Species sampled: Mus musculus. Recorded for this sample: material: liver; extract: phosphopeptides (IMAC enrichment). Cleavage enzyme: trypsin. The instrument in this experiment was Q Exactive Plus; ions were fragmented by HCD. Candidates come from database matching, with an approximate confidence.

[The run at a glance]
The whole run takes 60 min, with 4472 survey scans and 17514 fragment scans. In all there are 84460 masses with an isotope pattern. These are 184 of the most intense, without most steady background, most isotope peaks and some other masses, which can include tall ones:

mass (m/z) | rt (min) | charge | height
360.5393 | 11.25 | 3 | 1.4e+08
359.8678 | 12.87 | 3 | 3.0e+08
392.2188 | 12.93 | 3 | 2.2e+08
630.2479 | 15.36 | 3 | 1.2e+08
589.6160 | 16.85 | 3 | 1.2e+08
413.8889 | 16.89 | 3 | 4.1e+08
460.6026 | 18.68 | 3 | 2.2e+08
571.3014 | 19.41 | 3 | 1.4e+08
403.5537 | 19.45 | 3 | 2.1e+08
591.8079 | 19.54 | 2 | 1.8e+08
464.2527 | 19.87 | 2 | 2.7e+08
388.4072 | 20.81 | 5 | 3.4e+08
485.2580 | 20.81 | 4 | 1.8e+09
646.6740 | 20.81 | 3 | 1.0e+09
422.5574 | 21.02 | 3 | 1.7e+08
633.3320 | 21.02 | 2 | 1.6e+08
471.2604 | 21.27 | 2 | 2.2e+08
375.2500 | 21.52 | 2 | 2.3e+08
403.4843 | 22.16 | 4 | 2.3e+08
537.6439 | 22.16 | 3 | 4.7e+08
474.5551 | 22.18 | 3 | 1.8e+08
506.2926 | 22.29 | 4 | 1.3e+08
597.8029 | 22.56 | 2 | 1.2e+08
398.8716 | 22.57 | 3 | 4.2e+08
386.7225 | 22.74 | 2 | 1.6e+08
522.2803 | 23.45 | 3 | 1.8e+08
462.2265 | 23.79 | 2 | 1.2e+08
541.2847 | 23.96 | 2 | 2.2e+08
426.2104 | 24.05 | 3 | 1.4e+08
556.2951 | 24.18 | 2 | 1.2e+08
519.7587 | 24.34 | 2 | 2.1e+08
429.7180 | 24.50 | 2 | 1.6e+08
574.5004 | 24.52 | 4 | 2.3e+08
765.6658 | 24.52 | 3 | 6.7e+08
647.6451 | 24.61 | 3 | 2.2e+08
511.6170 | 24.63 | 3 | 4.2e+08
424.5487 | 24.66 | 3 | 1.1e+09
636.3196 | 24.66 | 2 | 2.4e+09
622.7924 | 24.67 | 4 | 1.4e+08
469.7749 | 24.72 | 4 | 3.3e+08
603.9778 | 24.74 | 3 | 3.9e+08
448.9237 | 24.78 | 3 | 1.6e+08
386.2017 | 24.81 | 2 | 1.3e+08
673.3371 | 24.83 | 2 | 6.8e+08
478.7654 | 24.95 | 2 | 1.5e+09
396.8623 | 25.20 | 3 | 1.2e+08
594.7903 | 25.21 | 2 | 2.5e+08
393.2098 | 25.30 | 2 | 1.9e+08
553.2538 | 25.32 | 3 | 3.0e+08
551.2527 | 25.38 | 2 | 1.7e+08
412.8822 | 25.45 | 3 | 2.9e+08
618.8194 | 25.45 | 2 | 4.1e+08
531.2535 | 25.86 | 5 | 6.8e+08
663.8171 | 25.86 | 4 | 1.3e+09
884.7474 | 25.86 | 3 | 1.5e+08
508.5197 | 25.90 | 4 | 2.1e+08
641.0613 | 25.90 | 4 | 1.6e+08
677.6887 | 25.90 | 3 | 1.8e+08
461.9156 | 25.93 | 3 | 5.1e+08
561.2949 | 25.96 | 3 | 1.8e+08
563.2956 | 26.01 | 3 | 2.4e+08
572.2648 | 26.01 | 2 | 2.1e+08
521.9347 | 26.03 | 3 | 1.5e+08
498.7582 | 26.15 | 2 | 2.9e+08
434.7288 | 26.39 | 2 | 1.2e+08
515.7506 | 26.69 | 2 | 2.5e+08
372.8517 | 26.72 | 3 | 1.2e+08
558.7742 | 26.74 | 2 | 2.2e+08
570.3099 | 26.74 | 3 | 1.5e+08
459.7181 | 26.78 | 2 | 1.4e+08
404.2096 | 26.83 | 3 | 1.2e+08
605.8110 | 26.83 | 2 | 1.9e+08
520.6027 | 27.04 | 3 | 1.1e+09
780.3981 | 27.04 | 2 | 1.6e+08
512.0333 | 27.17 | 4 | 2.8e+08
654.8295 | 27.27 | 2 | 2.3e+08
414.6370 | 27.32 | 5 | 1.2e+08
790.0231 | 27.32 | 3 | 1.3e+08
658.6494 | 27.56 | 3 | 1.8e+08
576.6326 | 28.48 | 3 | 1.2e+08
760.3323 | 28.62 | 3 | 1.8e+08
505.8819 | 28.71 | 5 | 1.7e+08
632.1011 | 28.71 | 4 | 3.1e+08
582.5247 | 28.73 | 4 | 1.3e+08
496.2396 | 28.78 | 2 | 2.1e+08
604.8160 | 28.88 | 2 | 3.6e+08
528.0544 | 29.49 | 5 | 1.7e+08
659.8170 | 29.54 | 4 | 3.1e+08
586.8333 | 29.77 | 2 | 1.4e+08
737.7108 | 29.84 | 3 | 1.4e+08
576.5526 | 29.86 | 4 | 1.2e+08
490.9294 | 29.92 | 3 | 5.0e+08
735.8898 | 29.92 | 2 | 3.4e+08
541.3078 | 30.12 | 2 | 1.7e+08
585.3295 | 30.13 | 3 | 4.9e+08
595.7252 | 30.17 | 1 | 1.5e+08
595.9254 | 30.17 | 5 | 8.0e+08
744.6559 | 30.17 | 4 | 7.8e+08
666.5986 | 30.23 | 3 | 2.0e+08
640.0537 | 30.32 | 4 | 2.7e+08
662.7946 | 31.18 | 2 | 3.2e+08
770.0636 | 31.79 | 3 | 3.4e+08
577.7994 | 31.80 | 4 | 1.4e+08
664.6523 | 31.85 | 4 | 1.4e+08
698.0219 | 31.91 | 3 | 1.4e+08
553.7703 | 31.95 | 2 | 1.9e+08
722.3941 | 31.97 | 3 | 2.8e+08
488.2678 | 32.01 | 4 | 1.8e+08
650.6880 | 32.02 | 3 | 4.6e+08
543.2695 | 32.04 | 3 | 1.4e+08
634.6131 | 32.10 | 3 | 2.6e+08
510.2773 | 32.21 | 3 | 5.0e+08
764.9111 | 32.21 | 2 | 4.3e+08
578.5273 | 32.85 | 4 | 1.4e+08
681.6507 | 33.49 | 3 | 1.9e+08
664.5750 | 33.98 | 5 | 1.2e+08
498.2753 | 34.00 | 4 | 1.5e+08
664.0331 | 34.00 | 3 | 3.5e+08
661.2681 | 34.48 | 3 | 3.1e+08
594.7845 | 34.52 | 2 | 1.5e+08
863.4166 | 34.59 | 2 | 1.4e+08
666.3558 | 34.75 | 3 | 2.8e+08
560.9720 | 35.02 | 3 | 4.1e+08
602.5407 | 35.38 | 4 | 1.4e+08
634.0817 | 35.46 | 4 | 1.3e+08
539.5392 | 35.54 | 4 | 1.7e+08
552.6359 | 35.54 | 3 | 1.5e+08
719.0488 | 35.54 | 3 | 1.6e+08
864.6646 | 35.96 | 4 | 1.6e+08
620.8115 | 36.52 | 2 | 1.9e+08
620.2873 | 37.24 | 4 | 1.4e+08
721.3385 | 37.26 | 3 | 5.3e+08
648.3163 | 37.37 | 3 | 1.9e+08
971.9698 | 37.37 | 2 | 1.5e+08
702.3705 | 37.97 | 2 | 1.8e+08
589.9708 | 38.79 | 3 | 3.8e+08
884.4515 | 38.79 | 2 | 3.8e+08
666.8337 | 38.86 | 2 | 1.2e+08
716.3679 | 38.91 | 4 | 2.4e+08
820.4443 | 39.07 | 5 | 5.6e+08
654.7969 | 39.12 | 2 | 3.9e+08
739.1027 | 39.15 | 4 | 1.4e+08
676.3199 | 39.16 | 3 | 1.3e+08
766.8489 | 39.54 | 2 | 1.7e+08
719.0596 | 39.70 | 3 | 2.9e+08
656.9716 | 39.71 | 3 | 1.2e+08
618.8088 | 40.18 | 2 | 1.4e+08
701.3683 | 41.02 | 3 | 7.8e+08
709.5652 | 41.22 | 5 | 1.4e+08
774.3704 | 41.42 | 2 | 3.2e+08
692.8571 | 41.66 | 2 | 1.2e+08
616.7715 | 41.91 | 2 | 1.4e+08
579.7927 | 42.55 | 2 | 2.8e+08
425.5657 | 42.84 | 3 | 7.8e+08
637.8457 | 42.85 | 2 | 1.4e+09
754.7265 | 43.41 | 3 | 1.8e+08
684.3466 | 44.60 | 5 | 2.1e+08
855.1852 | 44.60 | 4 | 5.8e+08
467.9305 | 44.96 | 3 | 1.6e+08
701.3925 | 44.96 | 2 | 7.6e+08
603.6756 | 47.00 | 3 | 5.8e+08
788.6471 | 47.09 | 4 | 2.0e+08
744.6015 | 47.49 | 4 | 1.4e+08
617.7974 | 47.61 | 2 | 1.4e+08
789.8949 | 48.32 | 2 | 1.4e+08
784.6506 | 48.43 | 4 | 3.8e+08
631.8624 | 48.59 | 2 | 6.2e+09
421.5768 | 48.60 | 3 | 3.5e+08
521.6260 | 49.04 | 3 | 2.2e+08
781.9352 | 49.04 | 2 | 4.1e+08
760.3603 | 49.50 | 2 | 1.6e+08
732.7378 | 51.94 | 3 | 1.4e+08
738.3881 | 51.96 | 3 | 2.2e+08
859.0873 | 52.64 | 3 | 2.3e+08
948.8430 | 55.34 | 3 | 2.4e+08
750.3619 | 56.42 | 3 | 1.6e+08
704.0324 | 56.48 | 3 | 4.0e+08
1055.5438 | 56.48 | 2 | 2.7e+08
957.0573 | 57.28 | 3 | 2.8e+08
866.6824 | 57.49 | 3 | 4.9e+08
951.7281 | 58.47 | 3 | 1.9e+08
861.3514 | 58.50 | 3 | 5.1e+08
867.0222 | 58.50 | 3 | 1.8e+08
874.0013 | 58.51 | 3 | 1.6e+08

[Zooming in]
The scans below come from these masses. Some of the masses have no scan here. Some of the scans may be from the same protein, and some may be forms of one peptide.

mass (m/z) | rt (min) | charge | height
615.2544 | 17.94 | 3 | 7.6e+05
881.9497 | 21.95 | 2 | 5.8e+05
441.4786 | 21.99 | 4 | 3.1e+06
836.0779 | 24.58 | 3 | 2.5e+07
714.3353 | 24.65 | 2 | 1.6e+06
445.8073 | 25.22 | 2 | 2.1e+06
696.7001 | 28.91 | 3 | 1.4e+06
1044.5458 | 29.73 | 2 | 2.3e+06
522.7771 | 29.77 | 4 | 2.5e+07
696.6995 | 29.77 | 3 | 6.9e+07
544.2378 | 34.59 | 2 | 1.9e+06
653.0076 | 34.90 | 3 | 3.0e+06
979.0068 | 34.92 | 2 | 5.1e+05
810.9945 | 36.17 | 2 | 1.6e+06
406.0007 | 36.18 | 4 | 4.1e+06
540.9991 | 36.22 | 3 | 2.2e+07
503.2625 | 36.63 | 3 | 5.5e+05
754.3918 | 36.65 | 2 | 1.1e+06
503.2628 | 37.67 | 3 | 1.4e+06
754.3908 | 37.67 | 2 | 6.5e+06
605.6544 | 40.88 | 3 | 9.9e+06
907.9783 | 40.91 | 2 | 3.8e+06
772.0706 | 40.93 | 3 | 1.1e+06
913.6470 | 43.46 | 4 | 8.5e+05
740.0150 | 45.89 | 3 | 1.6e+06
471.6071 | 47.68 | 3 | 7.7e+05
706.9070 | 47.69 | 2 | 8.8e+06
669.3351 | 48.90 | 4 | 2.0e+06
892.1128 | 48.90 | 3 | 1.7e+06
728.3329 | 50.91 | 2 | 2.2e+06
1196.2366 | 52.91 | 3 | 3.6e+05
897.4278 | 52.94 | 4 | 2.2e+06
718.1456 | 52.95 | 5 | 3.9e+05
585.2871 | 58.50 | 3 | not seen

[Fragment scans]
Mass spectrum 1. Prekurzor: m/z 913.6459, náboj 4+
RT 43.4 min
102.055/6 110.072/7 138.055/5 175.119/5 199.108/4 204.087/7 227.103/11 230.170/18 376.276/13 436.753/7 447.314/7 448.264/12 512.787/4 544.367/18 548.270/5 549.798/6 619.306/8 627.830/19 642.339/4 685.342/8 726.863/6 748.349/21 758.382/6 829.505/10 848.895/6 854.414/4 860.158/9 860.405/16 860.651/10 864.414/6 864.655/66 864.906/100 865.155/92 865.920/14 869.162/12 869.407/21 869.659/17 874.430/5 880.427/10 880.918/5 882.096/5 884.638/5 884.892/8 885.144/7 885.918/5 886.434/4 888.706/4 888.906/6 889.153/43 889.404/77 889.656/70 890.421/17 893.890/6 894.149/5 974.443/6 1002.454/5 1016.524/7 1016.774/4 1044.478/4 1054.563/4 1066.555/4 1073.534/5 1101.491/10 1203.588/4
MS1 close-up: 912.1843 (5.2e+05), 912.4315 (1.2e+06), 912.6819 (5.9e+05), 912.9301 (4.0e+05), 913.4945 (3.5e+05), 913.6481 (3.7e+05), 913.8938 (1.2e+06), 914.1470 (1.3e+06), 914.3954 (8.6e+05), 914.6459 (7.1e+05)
Candidates, best first: {"[TMT6plex]-GLMAGGRPEGQYS[Phospho]EDEDT[Phospho]DTEEYREAK[TMT6plex]": "highly likely"}
Ion assignments: imm(E) 102.055; intact tag 230.170; y1 376.276; b7++ 436.753; y2 447.314; y5++ 448.264; y6++ 512.787; b9++ 549.798; y8++ 627.830; b11++ 642.339; y9++ 685.342; y10-H3PO4++ 726.863; b13-H3PO4++ 758.382; y12-H3PO4++ 848.895; b15-H3PO4++ 880.427; precursor-H3PO4++++ 889.153; precursor-H3PO4++++ iso1 889.404; precursor-H3PO4++++ iso2 889.656; b17-H3PO4++ 1002.454

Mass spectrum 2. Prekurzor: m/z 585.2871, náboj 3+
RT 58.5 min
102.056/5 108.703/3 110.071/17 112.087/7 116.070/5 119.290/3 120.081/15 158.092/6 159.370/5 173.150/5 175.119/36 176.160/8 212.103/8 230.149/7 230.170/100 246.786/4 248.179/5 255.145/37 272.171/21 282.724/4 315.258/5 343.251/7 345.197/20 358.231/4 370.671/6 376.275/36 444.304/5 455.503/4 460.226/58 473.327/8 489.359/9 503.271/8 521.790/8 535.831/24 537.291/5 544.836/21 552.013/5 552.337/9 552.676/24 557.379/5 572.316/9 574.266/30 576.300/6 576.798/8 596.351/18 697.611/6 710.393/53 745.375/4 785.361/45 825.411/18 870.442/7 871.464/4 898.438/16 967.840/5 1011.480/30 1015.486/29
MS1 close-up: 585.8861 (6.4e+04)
Candidates, best first: not identified

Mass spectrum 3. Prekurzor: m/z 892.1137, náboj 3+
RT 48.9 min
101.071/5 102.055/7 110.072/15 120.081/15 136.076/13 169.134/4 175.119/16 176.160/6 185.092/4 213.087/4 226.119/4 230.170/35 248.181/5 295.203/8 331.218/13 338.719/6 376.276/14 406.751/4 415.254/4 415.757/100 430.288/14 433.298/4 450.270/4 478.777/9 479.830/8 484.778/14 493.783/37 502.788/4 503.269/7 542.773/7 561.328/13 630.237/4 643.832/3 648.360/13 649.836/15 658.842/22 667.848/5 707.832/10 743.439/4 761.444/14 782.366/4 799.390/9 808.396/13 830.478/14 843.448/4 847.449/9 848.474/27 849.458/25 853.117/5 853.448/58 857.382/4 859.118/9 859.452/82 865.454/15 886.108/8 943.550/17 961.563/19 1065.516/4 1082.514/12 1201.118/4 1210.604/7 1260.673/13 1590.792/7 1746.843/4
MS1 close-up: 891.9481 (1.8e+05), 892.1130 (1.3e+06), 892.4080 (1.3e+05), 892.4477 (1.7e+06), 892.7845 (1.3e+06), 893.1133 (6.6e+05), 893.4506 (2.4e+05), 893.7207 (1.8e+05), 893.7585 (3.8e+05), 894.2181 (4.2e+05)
Candidates, best first: {"[TMT6plex]-TVMSLSLPSDGTGDSS[Phospho]PGSGK[TMT6plex]R": "highly likely"}
Ion assignments: y1 175.119; int PS 185.092; intact tag 230.170; y3++ 295.203; b1 331.218; y4++ 338.719; y6-H2O++ 406.751; y6++ 415.757; b2 430.288; y7-H3PO4++ 450.270; y8-H3PO4++ 493.783; y8++ 542.773; b3 561.328; b4 648.360; y12-H3PO4++ 658.842; y12++ 707.832; b5-H2O 743.439; b5 761.444; y15-H3PO4++ 808.396; b6 848.474; y15++ 857.382; precursor-H3PO4+++ 859.452; precursor-H2O+++ 886.108; b7-H2O 943.550; b7 961.563; b10 1260.673; b14 1590.792; b16-H3PO4 1746.843

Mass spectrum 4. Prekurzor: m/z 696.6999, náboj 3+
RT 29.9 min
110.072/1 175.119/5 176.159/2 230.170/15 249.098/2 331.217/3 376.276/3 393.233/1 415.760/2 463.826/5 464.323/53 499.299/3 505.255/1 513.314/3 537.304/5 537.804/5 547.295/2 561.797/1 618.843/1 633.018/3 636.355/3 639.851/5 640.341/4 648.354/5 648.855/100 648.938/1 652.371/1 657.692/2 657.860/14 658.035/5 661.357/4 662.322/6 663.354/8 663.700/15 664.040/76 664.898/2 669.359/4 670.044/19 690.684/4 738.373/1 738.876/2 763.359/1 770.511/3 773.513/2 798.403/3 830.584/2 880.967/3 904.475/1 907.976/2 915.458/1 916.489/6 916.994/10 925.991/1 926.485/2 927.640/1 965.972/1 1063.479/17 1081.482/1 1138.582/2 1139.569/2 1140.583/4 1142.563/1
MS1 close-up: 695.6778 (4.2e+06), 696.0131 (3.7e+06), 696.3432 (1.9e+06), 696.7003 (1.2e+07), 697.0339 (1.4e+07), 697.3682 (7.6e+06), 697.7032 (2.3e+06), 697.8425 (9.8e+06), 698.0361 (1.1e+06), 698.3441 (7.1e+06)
Candidates, best first: {"[TMT6plex]-TSEDTSSGS[Phospho]PPK[TMT6plex]K[TMT6plex]": "about even", "[TMT6plex]-TSEDTS[Phospho]SGSPPK[TMT6plex]K[TMT6plex]": "less likely", "[TMT6plex]-TSEDTSS[Phospho]GSPPK[TMT6plex]K[TMT6plex]": "less likely"}
Ion assignments, taking the likeliest candidate: intact tag 230.170; b1 331.217; y1 376.276; y4++ 464.323; b3 547.295; b4 662.322; y8++ 663.354; precursor-H3PO4+++ 664.040; y9-H3PO4++ 664.898; precursor-H2O+++ 690.684; b5 763.359; y3 830.584; y4 927.640; b9-H3PO4 1063.479

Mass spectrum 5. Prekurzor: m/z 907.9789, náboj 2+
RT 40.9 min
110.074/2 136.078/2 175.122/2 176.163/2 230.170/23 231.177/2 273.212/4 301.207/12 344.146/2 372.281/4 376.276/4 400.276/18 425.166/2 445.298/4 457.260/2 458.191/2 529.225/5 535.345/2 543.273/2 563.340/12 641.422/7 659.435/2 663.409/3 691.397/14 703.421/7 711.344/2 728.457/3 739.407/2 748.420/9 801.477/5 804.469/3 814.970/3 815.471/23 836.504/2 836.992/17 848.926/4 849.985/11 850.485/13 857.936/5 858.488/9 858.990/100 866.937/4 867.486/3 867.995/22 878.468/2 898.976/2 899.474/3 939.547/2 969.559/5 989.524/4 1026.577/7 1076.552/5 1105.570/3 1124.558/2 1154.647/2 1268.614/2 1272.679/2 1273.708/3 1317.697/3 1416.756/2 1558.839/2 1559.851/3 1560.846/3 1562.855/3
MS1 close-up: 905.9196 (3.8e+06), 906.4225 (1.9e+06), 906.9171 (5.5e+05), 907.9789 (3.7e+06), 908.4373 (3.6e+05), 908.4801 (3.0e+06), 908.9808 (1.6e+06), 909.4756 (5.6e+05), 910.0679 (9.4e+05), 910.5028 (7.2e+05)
Candidates, best first: {"[TMT6plex]-AVYQGPGSSPVK[TMT6plex]S[Phospho]": "almost certain"}
Ion assignments: imm(Y) 136.078; intact tag 230.170; a1 273.212; b1 301.207; a2 372.281; b2 400.276; y2-H3PO4 445.298; a3 535.345; y2 543.273; b3 563.340; y4-H3PO4 641.422; b4 691.397; y5-H3PO4 728.457; b5 748.420; b12++ 815.471; precursor-H3PO4++ 858.990; precursor-H2O++ 898.976; precursor-H2O++ iso1 899.474; y8-H3PO4 969.559; b8 989.524; y9-H3PO4 1026.577; b9 1076.552; y9 1124.558; y10-H3PO4 1154.647; b11 1272.679; y11-H3PO4 1317.697; y12-H3PO4 1416.756

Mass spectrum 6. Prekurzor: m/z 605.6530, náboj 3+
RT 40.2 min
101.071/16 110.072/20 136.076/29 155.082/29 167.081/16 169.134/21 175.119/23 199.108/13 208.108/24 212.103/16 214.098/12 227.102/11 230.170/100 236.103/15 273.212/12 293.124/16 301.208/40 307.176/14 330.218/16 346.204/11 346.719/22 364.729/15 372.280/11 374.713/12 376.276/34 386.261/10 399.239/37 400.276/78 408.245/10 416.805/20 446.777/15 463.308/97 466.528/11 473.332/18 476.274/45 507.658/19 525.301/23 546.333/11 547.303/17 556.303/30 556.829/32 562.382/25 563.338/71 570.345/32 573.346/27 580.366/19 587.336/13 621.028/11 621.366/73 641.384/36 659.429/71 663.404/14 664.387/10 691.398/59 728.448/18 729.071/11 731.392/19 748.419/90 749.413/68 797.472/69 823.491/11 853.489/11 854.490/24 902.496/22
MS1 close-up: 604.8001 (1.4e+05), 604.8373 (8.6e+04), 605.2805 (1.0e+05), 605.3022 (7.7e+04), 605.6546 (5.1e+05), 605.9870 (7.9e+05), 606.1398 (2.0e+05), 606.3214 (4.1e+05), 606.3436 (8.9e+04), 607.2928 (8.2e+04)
The same neutral mass as scan 5, in a different charge state. A modification may sit on another residue here, which would move the fragments between the two sites. Shared peaks include scan 5's b1, b2, b3, b4 and b5.
Candidates, best first: {"[TMT6plex]-AVYQGPGSS[Phospho]PVK[TMT6plex]S": "highly likely"}
Ion assignments: imm(Q) 101.071; imm(Y) 136.076; int GPG 212.103; intact tag 230.170; a1 273.212; b1 301.208; y4++ 330.218; y5-H3PO4++ 364.729; a2 372.280; b2 400.276; y6-H3PO4++ 408.245; y2 463.308; y3 562.382; b3 563.338; y4 659.429; a4 663.404; b4 691.398; y5-H3PO4 728.448; b5-NH3 731.392; b5 748.419; b7 902.496

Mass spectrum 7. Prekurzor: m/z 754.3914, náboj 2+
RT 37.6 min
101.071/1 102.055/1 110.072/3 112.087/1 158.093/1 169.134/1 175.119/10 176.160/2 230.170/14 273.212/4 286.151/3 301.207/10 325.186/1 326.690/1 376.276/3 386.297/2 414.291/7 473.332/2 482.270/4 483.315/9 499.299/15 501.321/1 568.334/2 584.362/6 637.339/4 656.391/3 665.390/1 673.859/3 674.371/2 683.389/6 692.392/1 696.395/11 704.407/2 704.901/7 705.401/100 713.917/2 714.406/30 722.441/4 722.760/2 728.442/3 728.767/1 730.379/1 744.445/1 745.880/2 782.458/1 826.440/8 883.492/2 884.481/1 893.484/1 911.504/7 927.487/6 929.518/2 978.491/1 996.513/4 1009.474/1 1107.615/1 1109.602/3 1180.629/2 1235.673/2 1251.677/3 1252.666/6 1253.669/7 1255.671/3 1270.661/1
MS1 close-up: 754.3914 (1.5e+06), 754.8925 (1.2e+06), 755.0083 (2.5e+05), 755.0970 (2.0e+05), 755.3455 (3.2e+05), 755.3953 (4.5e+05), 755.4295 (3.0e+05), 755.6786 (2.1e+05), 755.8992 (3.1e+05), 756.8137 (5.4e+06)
Candidates, best first: {"[TMT6plex]-ALS[Phospho]TPTEPVQR": "more likely than not", "[TMT6plex]-ALST[Phospho]PTEPVQR": "less likely"}
Ion assignments, taking the likeliest candidate: imm(Q) 101.071; imm(E) 102.055; imm(R-NH3) 112.087; y1-NH3 158.093; y1 175.119; intact tag 230.170; a1 273.212; y2-NH3 286.151; b1 301.207; int PVQ 325.186; a2 386.297; b2 414.291; y4-NH3 482.270; b3-H3PO4 483.315; y4 499.299; b4-H3PO4 584.362; precursor-H3PO4++ 705.401; precursor-NH3++ 745.880; b6-H3PO4 782.458; y7 826.440; b7-H3PO4 911.504; y8 927.487; y9-H3PO4 996.513; b7 1009.474; b9-H3PO4 1107.615; y10-H3PO4 1109.602; b10-H3PO4 1235.673

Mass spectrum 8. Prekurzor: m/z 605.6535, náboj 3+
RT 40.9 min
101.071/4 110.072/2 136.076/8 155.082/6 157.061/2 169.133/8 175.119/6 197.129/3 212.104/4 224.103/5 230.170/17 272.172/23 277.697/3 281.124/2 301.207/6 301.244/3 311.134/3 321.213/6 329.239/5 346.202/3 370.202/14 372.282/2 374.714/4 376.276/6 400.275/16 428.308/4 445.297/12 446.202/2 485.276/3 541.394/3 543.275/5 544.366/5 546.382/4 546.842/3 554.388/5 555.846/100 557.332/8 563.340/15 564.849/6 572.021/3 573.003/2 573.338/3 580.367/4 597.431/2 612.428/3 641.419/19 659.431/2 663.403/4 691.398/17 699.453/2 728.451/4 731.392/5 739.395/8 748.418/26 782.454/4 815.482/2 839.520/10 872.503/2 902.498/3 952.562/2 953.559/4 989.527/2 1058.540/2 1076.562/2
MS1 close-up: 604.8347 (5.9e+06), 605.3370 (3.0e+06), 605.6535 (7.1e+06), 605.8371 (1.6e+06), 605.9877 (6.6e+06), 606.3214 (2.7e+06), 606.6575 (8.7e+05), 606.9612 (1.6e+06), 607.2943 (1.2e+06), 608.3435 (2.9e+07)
Same precursor as scan 6. A modification may sit on another residue here, which would move the fragments between the two sites. Recurring here: that scan's b1, b2, b3, b4, b5 and b7.
Candidates, best first: {"[TMT6plex]-AVYQGPGSSPVK[TMT6plex]S[Phospho]": "almost certain"}
Ion assignments: imm(Q) 101.071; imm(Y) 136.076; int GPG 212.104; intact tag 230.170; b1 301.207; y4-H3PO4++ 321.213; y4++ 370.202; a2 372.282; b2 400.275; y2-H3PO4 445.297; int YQGP 446.202; y2 543.275; y3-H3PO4 544.366; int PVK[TMT6plex] 554.388; b3 563.340; y4-H3PO4 641.419; a4 663.403; b4 691.398; y5-H3PO4 728.451; b5-NH3 731.392; y4 739.395; b5 748.418; b12++ 815.482; y7-H3PO4 872.503; b7 902.498; b8 989.527; b9-H2O 1058.540; b9 1076.562

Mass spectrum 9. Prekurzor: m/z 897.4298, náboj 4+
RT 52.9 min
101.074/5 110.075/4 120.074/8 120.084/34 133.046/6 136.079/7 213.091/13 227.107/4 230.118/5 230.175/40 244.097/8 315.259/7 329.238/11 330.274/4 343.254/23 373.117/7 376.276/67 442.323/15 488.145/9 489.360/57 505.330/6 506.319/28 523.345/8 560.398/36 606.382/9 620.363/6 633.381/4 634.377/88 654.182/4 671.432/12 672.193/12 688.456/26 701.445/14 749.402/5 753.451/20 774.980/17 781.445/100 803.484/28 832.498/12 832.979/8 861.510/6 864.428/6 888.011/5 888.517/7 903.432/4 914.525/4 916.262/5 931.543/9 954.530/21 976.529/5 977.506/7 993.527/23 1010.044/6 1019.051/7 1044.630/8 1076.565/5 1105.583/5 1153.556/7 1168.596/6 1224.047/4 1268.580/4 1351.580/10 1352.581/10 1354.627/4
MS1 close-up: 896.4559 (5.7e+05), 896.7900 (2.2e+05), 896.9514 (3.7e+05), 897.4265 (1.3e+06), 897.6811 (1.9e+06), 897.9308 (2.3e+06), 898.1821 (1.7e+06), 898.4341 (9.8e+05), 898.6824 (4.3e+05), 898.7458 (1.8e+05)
Candidates, best first: {"[TMT6plex]-IYQFPDC[Carbamidomethyl]DS[Phospho]DEDEDFK[TMT6plex]LQDQALK[TMT6plex]": "almost certain"}
Ion assignments: a1 315.259; b1 343.254; int PDC[Carbamidomethyl] 373.117; y1 376.276; int PDC[Carbamidomethyl]D 488.145; y2 489.360; b2 506.319; y3 560.398; a3 606.382; int DFK[TMT6plex] 620.363; b3 634.377; y4-NH3 671.432; y4 688.456; y8++ 701.445; int EDFK[TMT6plex] 749.402; a4 753.451; y9++ 774.980; b4 781.445; y5 803.484; y10++ 832.498; y11-H2O++ 888.011; y11-H2O++ iso1 888.517; y6-NH3 914.525; y6 931.543; y12++ 954.530; b6 993.527; y13-H2O++ 1010.044; y13++ 1019.051; y7 1044.630; y14++ 1076.565; b7 1153.556; y16-H3PO4++ 1168.596; b8 1268.580

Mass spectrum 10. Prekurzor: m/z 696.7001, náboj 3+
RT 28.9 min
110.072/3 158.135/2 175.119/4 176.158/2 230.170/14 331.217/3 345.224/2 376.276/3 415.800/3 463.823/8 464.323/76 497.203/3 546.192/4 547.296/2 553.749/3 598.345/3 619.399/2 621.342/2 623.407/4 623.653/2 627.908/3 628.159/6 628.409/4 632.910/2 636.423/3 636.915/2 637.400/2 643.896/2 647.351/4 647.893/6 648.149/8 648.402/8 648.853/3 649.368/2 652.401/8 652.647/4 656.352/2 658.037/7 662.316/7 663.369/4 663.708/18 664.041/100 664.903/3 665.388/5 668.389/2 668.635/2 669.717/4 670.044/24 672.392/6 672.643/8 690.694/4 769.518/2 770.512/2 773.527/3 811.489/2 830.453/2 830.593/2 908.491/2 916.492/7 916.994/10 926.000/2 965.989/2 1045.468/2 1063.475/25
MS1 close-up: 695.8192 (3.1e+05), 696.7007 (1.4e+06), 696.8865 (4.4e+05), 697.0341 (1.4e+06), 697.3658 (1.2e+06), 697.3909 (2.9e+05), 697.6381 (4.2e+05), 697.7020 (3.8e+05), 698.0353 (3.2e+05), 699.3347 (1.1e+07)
Candidates, best first: {"[TMT6plex]-TSEDTSSGS[Phospho]PPK[TMT6plex]K[TMT6plex]": "more likely than not", "[TMT6plex]-TSEDTS[Phospho]SGSPPK[TMT6plex]K[TMT6plex]": "less likely", "[TMT6plex]-TSEDTSS[Phospho]GSPPK[TMT6plex]K[TMT6plex]": "less likely"}
Ion assignments, taking the likeliest candidate: intact tag 230.170; b1 331.217; y1 376.276; y3++ 415.800; y4++ 464.323; b3 547.296; b4 662.316; y8++ 663.369; precursor-H3PO4+++ 664.041; y9-H3PO4++ 664.903; precursor-H2O+++ 690.694; y12-H3PO4++ 830.453; y3 830.593; b9-H3PO4 1063.475

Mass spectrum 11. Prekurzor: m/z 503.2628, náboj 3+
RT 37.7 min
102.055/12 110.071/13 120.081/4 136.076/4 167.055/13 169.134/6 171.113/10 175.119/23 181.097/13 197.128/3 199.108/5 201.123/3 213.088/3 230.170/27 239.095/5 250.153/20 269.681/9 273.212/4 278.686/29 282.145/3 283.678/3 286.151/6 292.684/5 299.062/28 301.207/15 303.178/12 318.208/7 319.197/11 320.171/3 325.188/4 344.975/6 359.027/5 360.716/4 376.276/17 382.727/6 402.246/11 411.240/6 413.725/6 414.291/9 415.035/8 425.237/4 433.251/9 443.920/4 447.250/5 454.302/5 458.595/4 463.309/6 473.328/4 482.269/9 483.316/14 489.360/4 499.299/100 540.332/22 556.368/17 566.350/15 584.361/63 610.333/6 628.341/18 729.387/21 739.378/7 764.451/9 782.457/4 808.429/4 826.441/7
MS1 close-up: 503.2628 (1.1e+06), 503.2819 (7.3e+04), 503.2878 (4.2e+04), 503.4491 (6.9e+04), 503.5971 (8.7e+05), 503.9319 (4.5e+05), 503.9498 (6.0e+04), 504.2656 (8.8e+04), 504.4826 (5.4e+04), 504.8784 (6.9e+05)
Candidates, best first: {"[TMT6plex]-ALS[Phospho]TPTEPVQR": "highly likely", "[TMT6plex]-ALST[Phospho]PTEPVQR": "less likely"}
Ion assignments, taking the likeliest candidate: imm(E) 102.055; int PV-CO 169.134; int TP-CO 171.113; y1 175.119; int TP-H2O 181.097; int PV 197.128; int TP 199.108; intact tag 230.170; y4++ 250.153; a1 273.212; y2-NH3 286.151; b1 301.207; y2 303.178; int PVQ 325.188; y3 402.246; y7++ 413.725; b2 414.291; y4-NH3 482.269; b3-H3PO4 483.316; y4 499.299; b4-H3PO4 584.361; y5-H2O 610.333; y5 628.341; y6 729.387; b6-H3PO4 782.457; y7-H2O 808.429; y7 826.441

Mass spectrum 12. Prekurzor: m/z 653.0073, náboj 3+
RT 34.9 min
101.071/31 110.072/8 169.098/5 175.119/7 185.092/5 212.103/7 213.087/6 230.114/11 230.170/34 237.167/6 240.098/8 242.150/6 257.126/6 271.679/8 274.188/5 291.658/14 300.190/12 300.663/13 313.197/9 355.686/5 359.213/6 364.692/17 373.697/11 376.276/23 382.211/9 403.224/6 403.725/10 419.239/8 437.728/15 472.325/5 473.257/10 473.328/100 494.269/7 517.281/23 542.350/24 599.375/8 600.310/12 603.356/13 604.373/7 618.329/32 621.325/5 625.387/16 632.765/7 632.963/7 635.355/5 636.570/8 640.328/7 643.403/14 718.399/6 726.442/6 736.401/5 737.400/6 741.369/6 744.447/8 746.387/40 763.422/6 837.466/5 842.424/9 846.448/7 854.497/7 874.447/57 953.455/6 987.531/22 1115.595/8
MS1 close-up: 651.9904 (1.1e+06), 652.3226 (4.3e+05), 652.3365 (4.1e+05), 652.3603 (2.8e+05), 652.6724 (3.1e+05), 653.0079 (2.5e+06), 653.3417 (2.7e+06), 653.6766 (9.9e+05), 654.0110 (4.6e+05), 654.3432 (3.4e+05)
Candidates, best first: {"[TMT6plex]-EGTTQQLQTTS[Phospho]PK[TMT6plex]": "almost certain"}
Ion assignments: imm(Q) 101.071; int TQ-H2O 212.103; int TQ 230.114; intact tag 230.170; y2++ 237.167; int QL 242.150; int QQ 257.126; y3-H3PO4++ 271.679; b1 359.213; y1 376.276; y2 473.328; b3 517.281; y3-H3PO4 542.350; b4 618.329; y3 640.328; y4-H3PO4 643.403; y4 741.369; y5-H3PO4 744.447; b5 746.387; y5 842.424; a6 846.448; b6 874.447; y6-NH3 953.455; b7 987.531; b8 1115.595

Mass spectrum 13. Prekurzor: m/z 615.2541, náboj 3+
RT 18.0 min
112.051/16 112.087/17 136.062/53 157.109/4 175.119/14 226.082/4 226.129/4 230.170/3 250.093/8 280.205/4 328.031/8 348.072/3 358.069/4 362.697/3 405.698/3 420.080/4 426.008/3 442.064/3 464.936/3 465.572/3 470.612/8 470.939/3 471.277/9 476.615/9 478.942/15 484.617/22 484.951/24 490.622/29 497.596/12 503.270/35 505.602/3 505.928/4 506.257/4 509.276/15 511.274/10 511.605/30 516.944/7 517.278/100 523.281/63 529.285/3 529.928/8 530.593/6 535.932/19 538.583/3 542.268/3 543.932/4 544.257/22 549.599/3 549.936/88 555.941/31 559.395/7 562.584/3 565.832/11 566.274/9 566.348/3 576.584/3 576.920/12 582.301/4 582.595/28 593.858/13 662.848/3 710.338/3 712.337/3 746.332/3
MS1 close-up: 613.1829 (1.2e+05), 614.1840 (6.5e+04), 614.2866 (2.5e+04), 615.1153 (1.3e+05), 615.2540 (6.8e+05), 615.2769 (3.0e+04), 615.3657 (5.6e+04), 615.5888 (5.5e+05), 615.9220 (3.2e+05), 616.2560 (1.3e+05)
Candidates, best first: no reliable match

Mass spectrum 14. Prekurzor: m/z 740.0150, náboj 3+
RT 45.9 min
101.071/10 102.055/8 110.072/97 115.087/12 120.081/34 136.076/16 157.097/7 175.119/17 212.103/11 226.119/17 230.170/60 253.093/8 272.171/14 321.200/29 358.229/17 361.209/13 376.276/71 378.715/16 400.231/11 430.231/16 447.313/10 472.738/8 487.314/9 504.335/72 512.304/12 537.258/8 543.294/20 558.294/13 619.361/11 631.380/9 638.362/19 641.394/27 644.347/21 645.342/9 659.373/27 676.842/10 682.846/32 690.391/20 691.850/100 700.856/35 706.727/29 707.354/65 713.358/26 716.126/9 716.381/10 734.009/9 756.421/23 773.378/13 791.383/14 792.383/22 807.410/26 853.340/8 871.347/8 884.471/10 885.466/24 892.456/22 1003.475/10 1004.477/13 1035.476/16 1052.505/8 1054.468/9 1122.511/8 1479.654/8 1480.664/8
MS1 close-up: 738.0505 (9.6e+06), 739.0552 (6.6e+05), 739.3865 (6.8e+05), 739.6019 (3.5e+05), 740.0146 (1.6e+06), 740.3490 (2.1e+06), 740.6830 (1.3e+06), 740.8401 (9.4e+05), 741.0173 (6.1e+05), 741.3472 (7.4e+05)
Candidates, best first: {"[TMT6plex]-MS[Phospho]QSQFDSLEDHQK[TMT6plex]": "highly likely"}
Ion assignments: imm(Q) 101.071; imm(E) 102.055; imm(H) 110.072; imm(F) 120.081; intact tag 230.170; int DH 253.093; y3++ 321.200; b1 361.209; y1 376.276; y4++ 378.715; b2-H3PO4 430.231; y2 504.335; y7++ 543.294; b3-H3PO4 558.294; y3 641.394; precursor-H3PO4+++ 707.354; precursor-H2O+++ 734.009; y4 756.421; b5-H3PO4 773.378; b5-H2O 853.340; y5 885.466; b7-H3PO4 1035.476; b8-H3PO4 1122.511; b11-H3PO4 1479.654; b11-H3PO4 iso1 1480.664

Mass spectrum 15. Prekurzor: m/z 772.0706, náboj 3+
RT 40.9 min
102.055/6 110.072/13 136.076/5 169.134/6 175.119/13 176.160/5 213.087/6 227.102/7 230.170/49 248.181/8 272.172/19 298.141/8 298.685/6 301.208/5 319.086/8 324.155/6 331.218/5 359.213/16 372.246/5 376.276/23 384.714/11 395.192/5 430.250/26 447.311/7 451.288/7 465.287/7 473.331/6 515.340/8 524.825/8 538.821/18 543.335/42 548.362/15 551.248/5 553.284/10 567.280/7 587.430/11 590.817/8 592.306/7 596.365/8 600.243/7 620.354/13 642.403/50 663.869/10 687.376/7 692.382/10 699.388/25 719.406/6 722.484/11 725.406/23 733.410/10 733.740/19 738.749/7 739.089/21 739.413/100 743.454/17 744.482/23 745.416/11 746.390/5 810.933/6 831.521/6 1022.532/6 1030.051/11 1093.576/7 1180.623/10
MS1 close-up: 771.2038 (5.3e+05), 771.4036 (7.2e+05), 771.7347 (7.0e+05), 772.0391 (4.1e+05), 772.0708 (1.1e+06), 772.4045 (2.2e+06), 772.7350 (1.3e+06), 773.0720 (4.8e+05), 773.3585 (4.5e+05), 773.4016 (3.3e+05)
Candidates, best first: {"[TMT6plex]-K[TMT6plex]PNMFYSGPAS[Phospho]PARPR": "almost certain"}
Ion assignments: imm(Y) 136.076; y1 175.119; intact tag 230.170; y2 272.172; y5++ 298.685; b4++ 465.287; b5++ 538.821; b1 587.430; y5 596.365; b6++ 620.354; b7++ 663.869; b8++ 692.382; precursor-H3PO4+++ 739.413; b11-H3PO4++ 810.933

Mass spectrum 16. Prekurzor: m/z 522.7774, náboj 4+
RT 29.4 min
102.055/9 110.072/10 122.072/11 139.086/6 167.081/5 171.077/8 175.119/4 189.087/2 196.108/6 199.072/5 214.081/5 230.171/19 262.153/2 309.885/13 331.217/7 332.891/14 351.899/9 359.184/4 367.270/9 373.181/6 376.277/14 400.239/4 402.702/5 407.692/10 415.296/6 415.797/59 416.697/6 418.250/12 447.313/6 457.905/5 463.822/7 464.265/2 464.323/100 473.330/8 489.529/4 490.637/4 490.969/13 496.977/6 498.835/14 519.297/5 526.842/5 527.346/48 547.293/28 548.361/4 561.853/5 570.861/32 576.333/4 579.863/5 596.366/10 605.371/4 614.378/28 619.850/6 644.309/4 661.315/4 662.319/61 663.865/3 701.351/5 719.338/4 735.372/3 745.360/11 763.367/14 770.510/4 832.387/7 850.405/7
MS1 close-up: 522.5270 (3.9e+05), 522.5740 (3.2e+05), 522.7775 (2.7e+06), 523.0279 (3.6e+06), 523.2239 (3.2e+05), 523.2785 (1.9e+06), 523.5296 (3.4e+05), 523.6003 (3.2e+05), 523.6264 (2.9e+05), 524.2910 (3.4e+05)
Candidates, best first: {"[TMT6plex]-TSEDTSSGS[Phospho]PPK[TMT6plex]K[TMT6plex]": "almost certain"}
Ion assignments: imm(E) 102.055; int TS-H2O 171.077; int TS 189.087; intact tag 230.171; y4+++ 309.885; b1 331.217; y2++ 367.270; y1 376.277; b2-H2O 400.239; y3++ 415.797; b2 418.250; y4++ 464.323; y5-H3PO4++ 498.835; a3 519.297; y6-H3PO4++ 527.346; b3 547.293; y7-H3PO4++ 570.861; y6++ 576.333; y8-H3PO4++ 614.378; y7++ 619.850; b4-H2O 644.309; b4 662.319; a5 735.372; b5-H2O 745.360; b5 763.367; b6-H2O 832.387; b6 850.405

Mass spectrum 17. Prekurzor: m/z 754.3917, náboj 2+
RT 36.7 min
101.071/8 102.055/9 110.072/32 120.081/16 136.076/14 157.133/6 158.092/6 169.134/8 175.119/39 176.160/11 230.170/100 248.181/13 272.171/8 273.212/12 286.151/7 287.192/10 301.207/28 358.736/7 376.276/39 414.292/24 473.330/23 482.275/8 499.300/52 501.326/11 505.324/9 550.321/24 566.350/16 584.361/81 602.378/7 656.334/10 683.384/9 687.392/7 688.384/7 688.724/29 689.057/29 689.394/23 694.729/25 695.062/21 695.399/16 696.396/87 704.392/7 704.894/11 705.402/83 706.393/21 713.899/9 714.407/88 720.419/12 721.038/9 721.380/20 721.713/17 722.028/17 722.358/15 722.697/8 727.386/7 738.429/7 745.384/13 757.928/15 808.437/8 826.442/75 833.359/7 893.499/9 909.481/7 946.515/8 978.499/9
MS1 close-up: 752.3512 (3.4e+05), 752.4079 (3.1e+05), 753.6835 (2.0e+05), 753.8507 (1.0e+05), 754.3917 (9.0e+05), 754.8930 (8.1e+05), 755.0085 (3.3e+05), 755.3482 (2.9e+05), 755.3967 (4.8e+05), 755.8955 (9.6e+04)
The same neutral mass as scan 11, in a different charge state. A modification may sit on another residue here, which would move the fragments between the two sites. Shared peaks include scan 11's b1, b2, y1, y4 and y7.
Candidates, best first: {"[TMT6plex]-ALST[Phospho]PTEPVQR": "almost certain"}
Ion assignments: imm(Q) 101.071; imm(E) 102.055; y1-NH3 158.092; y1 175.119; intact tag 230.170; a1 273.212; y2-NH3 286.151; b1 301.207; b2 414.292; a3 473.330; y4-NH3 482.275; y4 499.300; b3 501.326; b4-H3PO4 584.361; precursor-H3PO4++ 705.402; precursor-H2O++ 745.384; y7-H2O 808.437; y7 826.442; y8-H3PO4 909.481

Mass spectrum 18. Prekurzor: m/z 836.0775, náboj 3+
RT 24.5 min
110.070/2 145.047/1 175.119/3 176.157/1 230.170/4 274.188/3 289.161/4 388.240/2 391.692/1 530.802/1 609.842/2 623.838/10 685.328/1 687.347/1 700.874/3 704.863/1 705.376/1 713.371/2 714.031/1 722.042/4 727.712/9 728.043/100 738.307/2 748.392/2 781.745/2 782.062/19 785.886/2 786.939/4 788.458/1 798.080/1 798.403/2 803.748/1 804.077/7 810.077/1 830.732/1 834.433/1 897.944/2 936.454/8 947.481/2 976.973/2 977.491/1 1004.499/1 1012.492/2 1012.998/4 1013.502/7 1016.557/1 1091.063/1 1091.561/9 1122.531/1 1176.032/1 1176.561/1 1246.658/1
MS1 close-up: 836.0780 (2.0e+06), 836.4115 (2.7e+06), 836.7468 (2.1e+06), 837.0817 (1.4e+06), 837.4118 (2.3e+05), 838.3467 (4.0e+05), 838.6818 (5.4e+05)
Candidates, best first: unknown

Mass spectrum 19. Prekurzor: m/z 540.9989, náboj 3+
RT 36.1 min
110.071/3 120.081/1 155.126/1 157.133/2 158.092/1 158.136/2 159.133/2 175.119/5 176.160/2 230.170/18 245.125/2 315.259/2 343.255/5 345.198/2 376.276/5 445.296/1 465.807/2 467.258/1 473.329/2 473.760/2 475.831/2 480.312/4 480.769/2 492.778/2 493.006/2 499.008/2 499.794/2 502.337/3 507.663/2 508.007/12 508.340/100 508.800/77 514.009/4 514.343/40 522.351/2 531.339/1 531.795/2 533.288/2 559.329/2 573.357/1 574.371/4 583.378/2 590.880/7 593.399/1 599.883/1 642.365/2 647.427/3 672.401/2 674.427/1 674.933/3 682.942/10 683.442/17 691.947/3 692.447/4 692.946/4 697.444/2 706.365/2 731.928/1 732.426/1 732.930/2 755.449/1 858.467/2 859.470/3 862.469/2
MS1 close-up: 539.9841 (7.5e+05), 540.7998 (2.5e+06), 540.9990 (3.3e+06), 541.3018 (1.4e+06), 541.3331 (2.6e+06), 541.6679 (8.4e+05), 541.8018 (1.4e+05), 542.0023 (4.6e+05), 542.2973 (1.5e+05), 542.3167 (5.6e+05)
Candidates, best first: {"[TMT6plex]-LHLK[TMT6plex]QS[Phospho]K[TMT6plex]": "almost certain"}
Ion assignments: imm(H) 110.071; intact tag 230.170; a1 315.259; b1 343.255; y1 376.276; y2-H3PO4 445.296; y4-H3PO4++ 465.807; b4++ 475.831; b2 480.312; precursor-H3PO4+++ 508.340; y5-H3PO4++ 522.351; y3-H3PO4 573.357; b6-H3PO4++ 574.371; y6-H3PO4++ 590.880; b3 593.399

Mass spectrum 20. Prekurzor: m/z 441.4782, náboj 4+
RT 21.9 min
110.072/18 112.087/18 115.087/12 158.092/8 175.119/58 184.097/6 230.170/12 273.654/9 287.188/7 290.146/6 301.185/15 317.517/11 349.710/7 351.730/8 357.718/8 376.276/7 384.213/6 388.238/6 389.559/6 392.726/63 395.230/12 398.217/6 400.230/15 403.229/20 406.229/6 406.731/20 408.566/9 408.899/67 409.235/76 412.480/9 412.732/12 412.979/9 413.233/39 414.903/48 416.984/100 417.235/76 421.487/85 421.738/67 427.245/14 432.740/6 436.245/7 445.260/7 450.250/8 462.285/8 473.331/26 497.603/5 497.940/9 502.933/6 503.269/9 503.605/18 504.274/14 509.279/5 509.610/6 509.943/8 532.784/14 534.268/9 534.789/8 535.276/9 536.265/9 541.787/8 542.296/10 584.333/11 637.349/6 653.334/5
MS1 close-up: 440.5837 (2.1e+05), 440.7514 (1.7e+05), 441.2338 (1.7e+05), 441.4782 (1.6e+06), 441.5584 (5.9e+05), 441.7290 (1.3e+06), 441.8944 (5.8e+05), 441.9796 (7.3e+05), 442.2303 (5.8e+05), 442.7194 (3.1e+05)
Candidates, best first: {"[TMT6plex]-GTGRPNS[Phospho]PQRLDR": "almost certain"}
Ion assignments: imm(R-NH3) 112.087; y1-NH3 158.092; y1 175.119; intact tag 230.170; b1 287.188; y2 290.146; b4++ 301.185; b5++ 349.710; y6-NH3++ 384.213; b2 388.238; y6++ 392.726; b6-NH3++ 398.217; y3 403.229; b6++ 406.731; precursor-H3PO4++++ 416.984; precursor-H3PO4++++ iso1 417.235; b3-H2O 427.245; b3 445.260; y9-H3PO4++ 532.784; b4-NH3 584.333

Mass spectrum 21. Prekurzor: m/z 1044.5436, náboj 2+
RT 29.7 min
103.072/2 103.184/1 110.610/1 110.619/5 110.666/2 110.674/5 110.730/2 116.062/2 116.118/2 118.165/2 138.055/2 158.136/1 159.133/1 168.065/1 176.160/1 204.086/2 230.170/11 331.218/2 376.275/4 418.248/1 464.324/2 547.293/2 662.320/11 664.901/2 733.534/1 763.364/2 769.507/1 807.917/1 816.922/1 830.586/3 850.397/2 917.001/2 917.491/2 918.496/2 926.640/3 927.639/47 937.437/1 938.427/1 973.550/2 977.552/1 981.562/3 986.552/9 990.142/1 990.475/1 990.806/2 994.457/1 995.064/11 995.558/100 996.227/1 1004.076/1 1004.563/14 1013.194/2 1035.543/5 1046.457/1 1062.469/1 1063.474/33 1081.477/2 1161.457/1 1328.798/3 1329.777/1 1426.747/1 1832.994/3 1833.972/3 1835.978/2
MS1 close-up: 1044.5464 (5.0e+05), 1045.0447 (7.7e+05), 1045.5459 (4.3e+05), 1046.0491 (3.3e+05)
The same neutral mass as scan 16, in a different charge state and at about the same time. Shared peaks include scan 16's b1, b2, b3, b4, b5, b6 and y1.
Candidates, best first: {"[TMT6plex]-TSEDTSSGS[Phospho]PPK[TMT6plex]K[TMT6plex]": "almost certain"}
Ion assignments: intact tag 230.170; b1 331.218; y1 376.275; b2 418.248; b3 547.293; b4 662.320; y9-H3PO4++ 664.901; y2 733.534; b5 763.364; b12-H3PO4++ 807.917; y3 830.586; b6 850.397; y4 927.639; b7 937.437; b8 994.457; precursor-H3PO4++ 995.558; precursor-H2O++ 1035.543; b9-H3PO4 1063.474; b9 1161.457; y9-H3PO4 1328.798

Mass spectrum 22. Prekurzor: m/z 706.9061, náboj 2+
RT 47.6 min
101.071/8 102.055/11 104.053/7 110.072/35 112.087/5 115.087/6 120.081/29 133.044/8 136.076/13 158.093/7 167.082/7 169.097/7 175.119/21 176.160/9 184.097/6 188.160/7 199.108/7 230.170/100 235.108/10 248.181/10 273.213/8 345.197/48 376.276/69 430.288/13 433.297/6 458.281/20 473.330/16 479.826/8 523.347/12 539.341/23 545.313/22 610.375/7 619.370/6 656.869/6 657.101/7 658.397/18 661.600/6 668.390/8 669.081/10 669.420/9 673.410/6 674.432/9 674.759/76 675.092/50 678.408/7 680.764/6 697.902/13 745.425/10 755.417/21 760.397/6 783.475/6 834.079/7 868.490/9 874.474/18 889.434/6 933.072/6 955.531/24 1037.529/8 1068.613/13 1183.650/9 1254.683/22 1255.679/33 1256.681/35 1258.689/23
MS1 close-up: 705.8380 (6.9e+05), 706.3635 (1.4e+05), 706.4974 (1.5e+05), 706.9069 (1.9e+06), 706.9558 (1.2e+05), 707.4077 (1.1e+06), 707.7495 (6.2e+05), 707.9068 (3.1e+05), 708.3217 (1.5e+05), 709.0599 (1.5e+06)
Candidates, best first: {"[TMT6plex]-DISLSEYK[TMT6plex]": "almost certain"}
Ion assignments: imm(E) 102.055; imm(Y) 136.076; intact tag 230.170; b1 345.197; y1 376.276; a2 430.288; b2 458.281; y2 539.341; b3 545.313; b4 658.397; y3 668.390; precursor-H2O++ 697.902; b5 745.425; y4 755.417; y5 868.490; b6 874.474; y6 955.531; b7 1037.529; y7 1068.613

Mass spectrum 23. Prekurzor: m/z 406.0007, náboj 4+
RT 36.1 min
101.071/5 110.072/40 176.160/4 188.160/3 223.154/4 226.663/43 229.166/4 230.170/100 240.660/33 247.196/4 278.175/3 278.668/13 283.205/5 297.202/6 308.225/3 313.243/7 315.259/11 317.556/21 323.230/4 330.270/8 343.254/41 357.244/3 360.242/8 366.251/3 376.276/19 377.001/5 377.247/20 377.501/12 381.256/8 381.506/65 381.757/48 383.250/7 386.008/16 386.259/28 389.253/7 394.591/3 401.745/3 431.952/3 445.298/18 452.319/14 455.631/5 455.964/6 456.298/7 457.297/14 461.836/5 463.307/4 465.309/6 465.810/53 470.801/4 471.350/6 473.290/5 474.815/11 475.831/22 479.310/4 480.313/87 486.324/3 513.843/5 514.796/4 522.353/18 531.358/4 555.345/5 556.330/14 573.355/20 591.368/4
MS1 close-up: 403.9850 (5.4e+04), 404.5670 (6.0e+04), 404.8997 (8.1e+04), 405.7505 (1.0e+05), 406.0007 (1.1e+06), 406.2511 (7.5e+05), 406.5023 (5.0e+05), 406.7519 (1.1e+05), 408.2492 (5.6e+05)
The same neutral mass as scan 19, in a different charge state and at about the same time. Shared peaks include that scan's b1, b2, b4++ and y1.
Candidates, best first: {"[TMT6plex]-LHLK[TMT6plex]QS[Phospho]K[TMT6plex]": "almost certain"}
Ion assignments: imm(Q) 101.071; imm(H) 110.072; y2-H3PO4++ 223.154; intact tag 230.170; b2++ 240.660; b3++ 297.202; a1 315.259; b4+++ 317.556; b1 343.254; b5+++ 360.242; y1 376.276; precursor-H3PO4++++ 381.506; precursor-H3PO4++++ iso1 381.757; precursor-NH3++++ 401.745; y2-H3PO4 445.298; a2 452.319; y4-H3PO4++ 465.810; int LK[TMT6plex] 471.350; b4++ 475.831; b2 480.313; int K[TMT6plex]Q 486.324; y4++ 514.796; y5-H3PO4++ 522.353; y3-H3PO4 573.355

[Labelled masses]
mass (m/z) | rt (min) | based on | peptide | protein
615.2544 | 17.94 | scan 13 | unknown | -
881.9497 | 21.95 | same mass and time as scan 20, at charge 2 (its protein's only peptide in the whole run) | [TMT6plex]-GTGRPNS[Phospho]PQRLDR | Cd2bp2 (rests on one peptide)
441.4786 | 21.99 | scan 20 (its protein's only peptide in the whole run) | [TMT6plex]-GTGRPNS[Phospho]PQRLDR | Cd2bp2 (rests on one peptide)
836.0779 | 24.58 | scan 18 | unknown | -
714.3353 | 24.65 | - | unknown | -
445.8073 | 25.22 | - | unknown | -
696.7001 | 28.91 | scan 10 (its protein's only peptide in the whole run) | [TMT6plex]-TSEDTSSGS[Phospho]PPK[TMT6plex]K[TMT6plex] (site uncertain) | Api5 (rests on one peptide)
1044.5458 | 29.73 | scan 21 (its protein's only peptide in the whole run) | [TMT6plex]-TSEDTSSGS[Phospho]PPK[TMT6plex]K[TMT6plex] | Api5 (rests on one peptide)
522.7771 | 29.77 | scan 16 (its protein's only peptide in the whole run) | [TMT6plex]-TSEDTSSGS[Phospho]PPK[TMT6plex]K[TMT6plex] | Api5 (rests on one peptide)
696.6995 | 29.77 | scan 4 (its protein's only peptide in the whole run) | [TMT6plex]-TSEDTSSGS[Phospho]PPK[TMT6plex]K[TMT6plex] (site uncertain) | Api5 (rests on one peptide)
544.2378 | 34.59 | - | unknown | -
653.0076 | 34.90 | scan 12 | [TMT6plex]-EGTTQQLQTTS[Phospho]PK[TMT6plex] | Rbm26
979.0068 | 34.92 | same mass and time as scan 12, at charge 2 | [TMT6plex]-EGTTQQLQTTS[Phospho]PK[TMT6plex] | Rbm26
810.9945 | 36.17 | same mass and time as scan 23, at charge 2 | [TMT6plex]-LHLK[TMT6plex]QS[Phospho]K[TMT6plex] | Gprin3
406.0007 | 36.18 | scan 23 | [TMT6plex]-LHLK[TMT6plex]QS[Phospho]K[TMT6plex] | Gprin3
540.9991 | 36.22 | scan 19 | [TMT6plex]-LHLK[TMT6plex]QS[Phospho]K[TMT6plex] | Gprin3
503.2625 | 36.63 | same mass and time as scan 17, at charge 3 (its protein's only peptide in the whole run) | [TMT6plex]-ALST[Phospho]PTEPVQR | Psmb10 (rests on one peptide)
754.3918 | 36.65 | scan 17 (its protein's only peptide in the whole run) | [TMT6plex]-ALST[Phospho]PTEPVQR | Psmb10 (rests on one peptide)
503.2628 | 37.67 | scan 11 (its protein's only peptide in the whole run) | [TMT6plex]-ALS[Phospho]TPTEPVQR (site uncertain) | Psmb10 (rests on one peptide)
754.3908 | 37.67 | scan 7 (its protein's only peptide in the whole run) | [TMT6plex]-ALS[Phospho]TPTEPVQR (site uncertain) | Psmb10 (rests on one peptide)
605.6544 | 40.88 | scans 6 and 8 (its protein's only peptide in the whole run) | [TMT6plex]-AVYQGPGSSPVK[TMT6plex]S[Phospho] | Comt (rests on one peptide)
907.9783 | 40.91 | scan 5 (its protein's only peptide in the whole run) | [TMT6plex]-AVYQGPGSSPVK[TMT6plex]S[Phospho] | Comt (rests on one peptide)
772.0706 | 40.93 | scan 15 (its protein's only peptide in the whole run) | [TMT6plex]-K[TMT6plex]PNMFYSGPAS[Phospho]PARPR | Atad2 (rests on one peptide)
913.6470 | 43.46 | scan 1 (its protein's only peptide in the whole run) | [TMT6plex]-GLMAGGRPEGQYS[Phospho]EDEDT[Phospho]DTEEYREAK[TMT6plex] | Ric8a (rests on one peptide)
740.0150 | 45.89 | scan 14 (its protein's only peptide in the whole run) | [TMT6plex]-MS[Phospho]QSQFDSLEDHQK[TMT6plex] | Dnajc25 (rests on one peptide)
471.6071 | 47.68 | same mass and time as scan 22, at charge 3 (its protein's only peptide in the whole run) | [TMT6plex]-DISLSEYK[TMT6plex] | Prdx1 (rests on one peptide)
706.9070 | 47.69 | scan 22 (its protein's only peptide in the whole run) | [TMT6plex]-DISLSEYK[TMT6plex] | Prdx1 (rests on one peptide)
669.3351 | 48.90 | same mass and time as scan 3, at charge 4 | [TMT6plex]-TVMSLSLPSDGTGDSS[Phospho]PGSGK[TMT6plex]R | Gprin3
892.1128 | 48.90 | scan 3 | [TMT6plex]-TVMSLSLPSDGTGDSS[Phospho]PGSGK[TMT6plex]R | Gprin3
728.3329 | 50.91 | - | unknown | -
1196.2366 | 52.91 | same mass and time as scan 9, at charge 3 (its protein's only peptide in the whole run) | [TMT6plex]-IYQFPDC[Carbamidomethyl]DS[Phospho]DEDEDFK[TMT6plex]LQDQALK[TMT6plex] | Septin4 (rests on one peptide)
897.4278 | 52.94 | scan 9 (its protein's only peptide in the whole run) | [TMT6plex]-IYQFPDC[Carbamidomethyl]DS[Phospho]DEDEDFK[TMT6plex]LQDQALK[TMT6plex] | Septin4 (rests on one peptide)
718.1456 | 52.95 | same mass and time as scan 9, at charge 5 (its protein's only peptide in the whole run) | [TMT6plex]-IYQFPDC[Carbamidomethyl]DS[Phospho]DEDEDFK[TMT6plex]LQDQALK[TMT6plex] | Septin4 (rests on one peptide)
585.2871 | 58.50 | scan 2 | unknown | -

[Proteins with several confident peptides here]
- Scans 3, 19 and 23: 2 peptides of G protein-regulated inducer of neurite outgrowth 3 (Gprin3, Q8BWS5). These scans cover residues 590-611 and 660-666 of its 763 residues.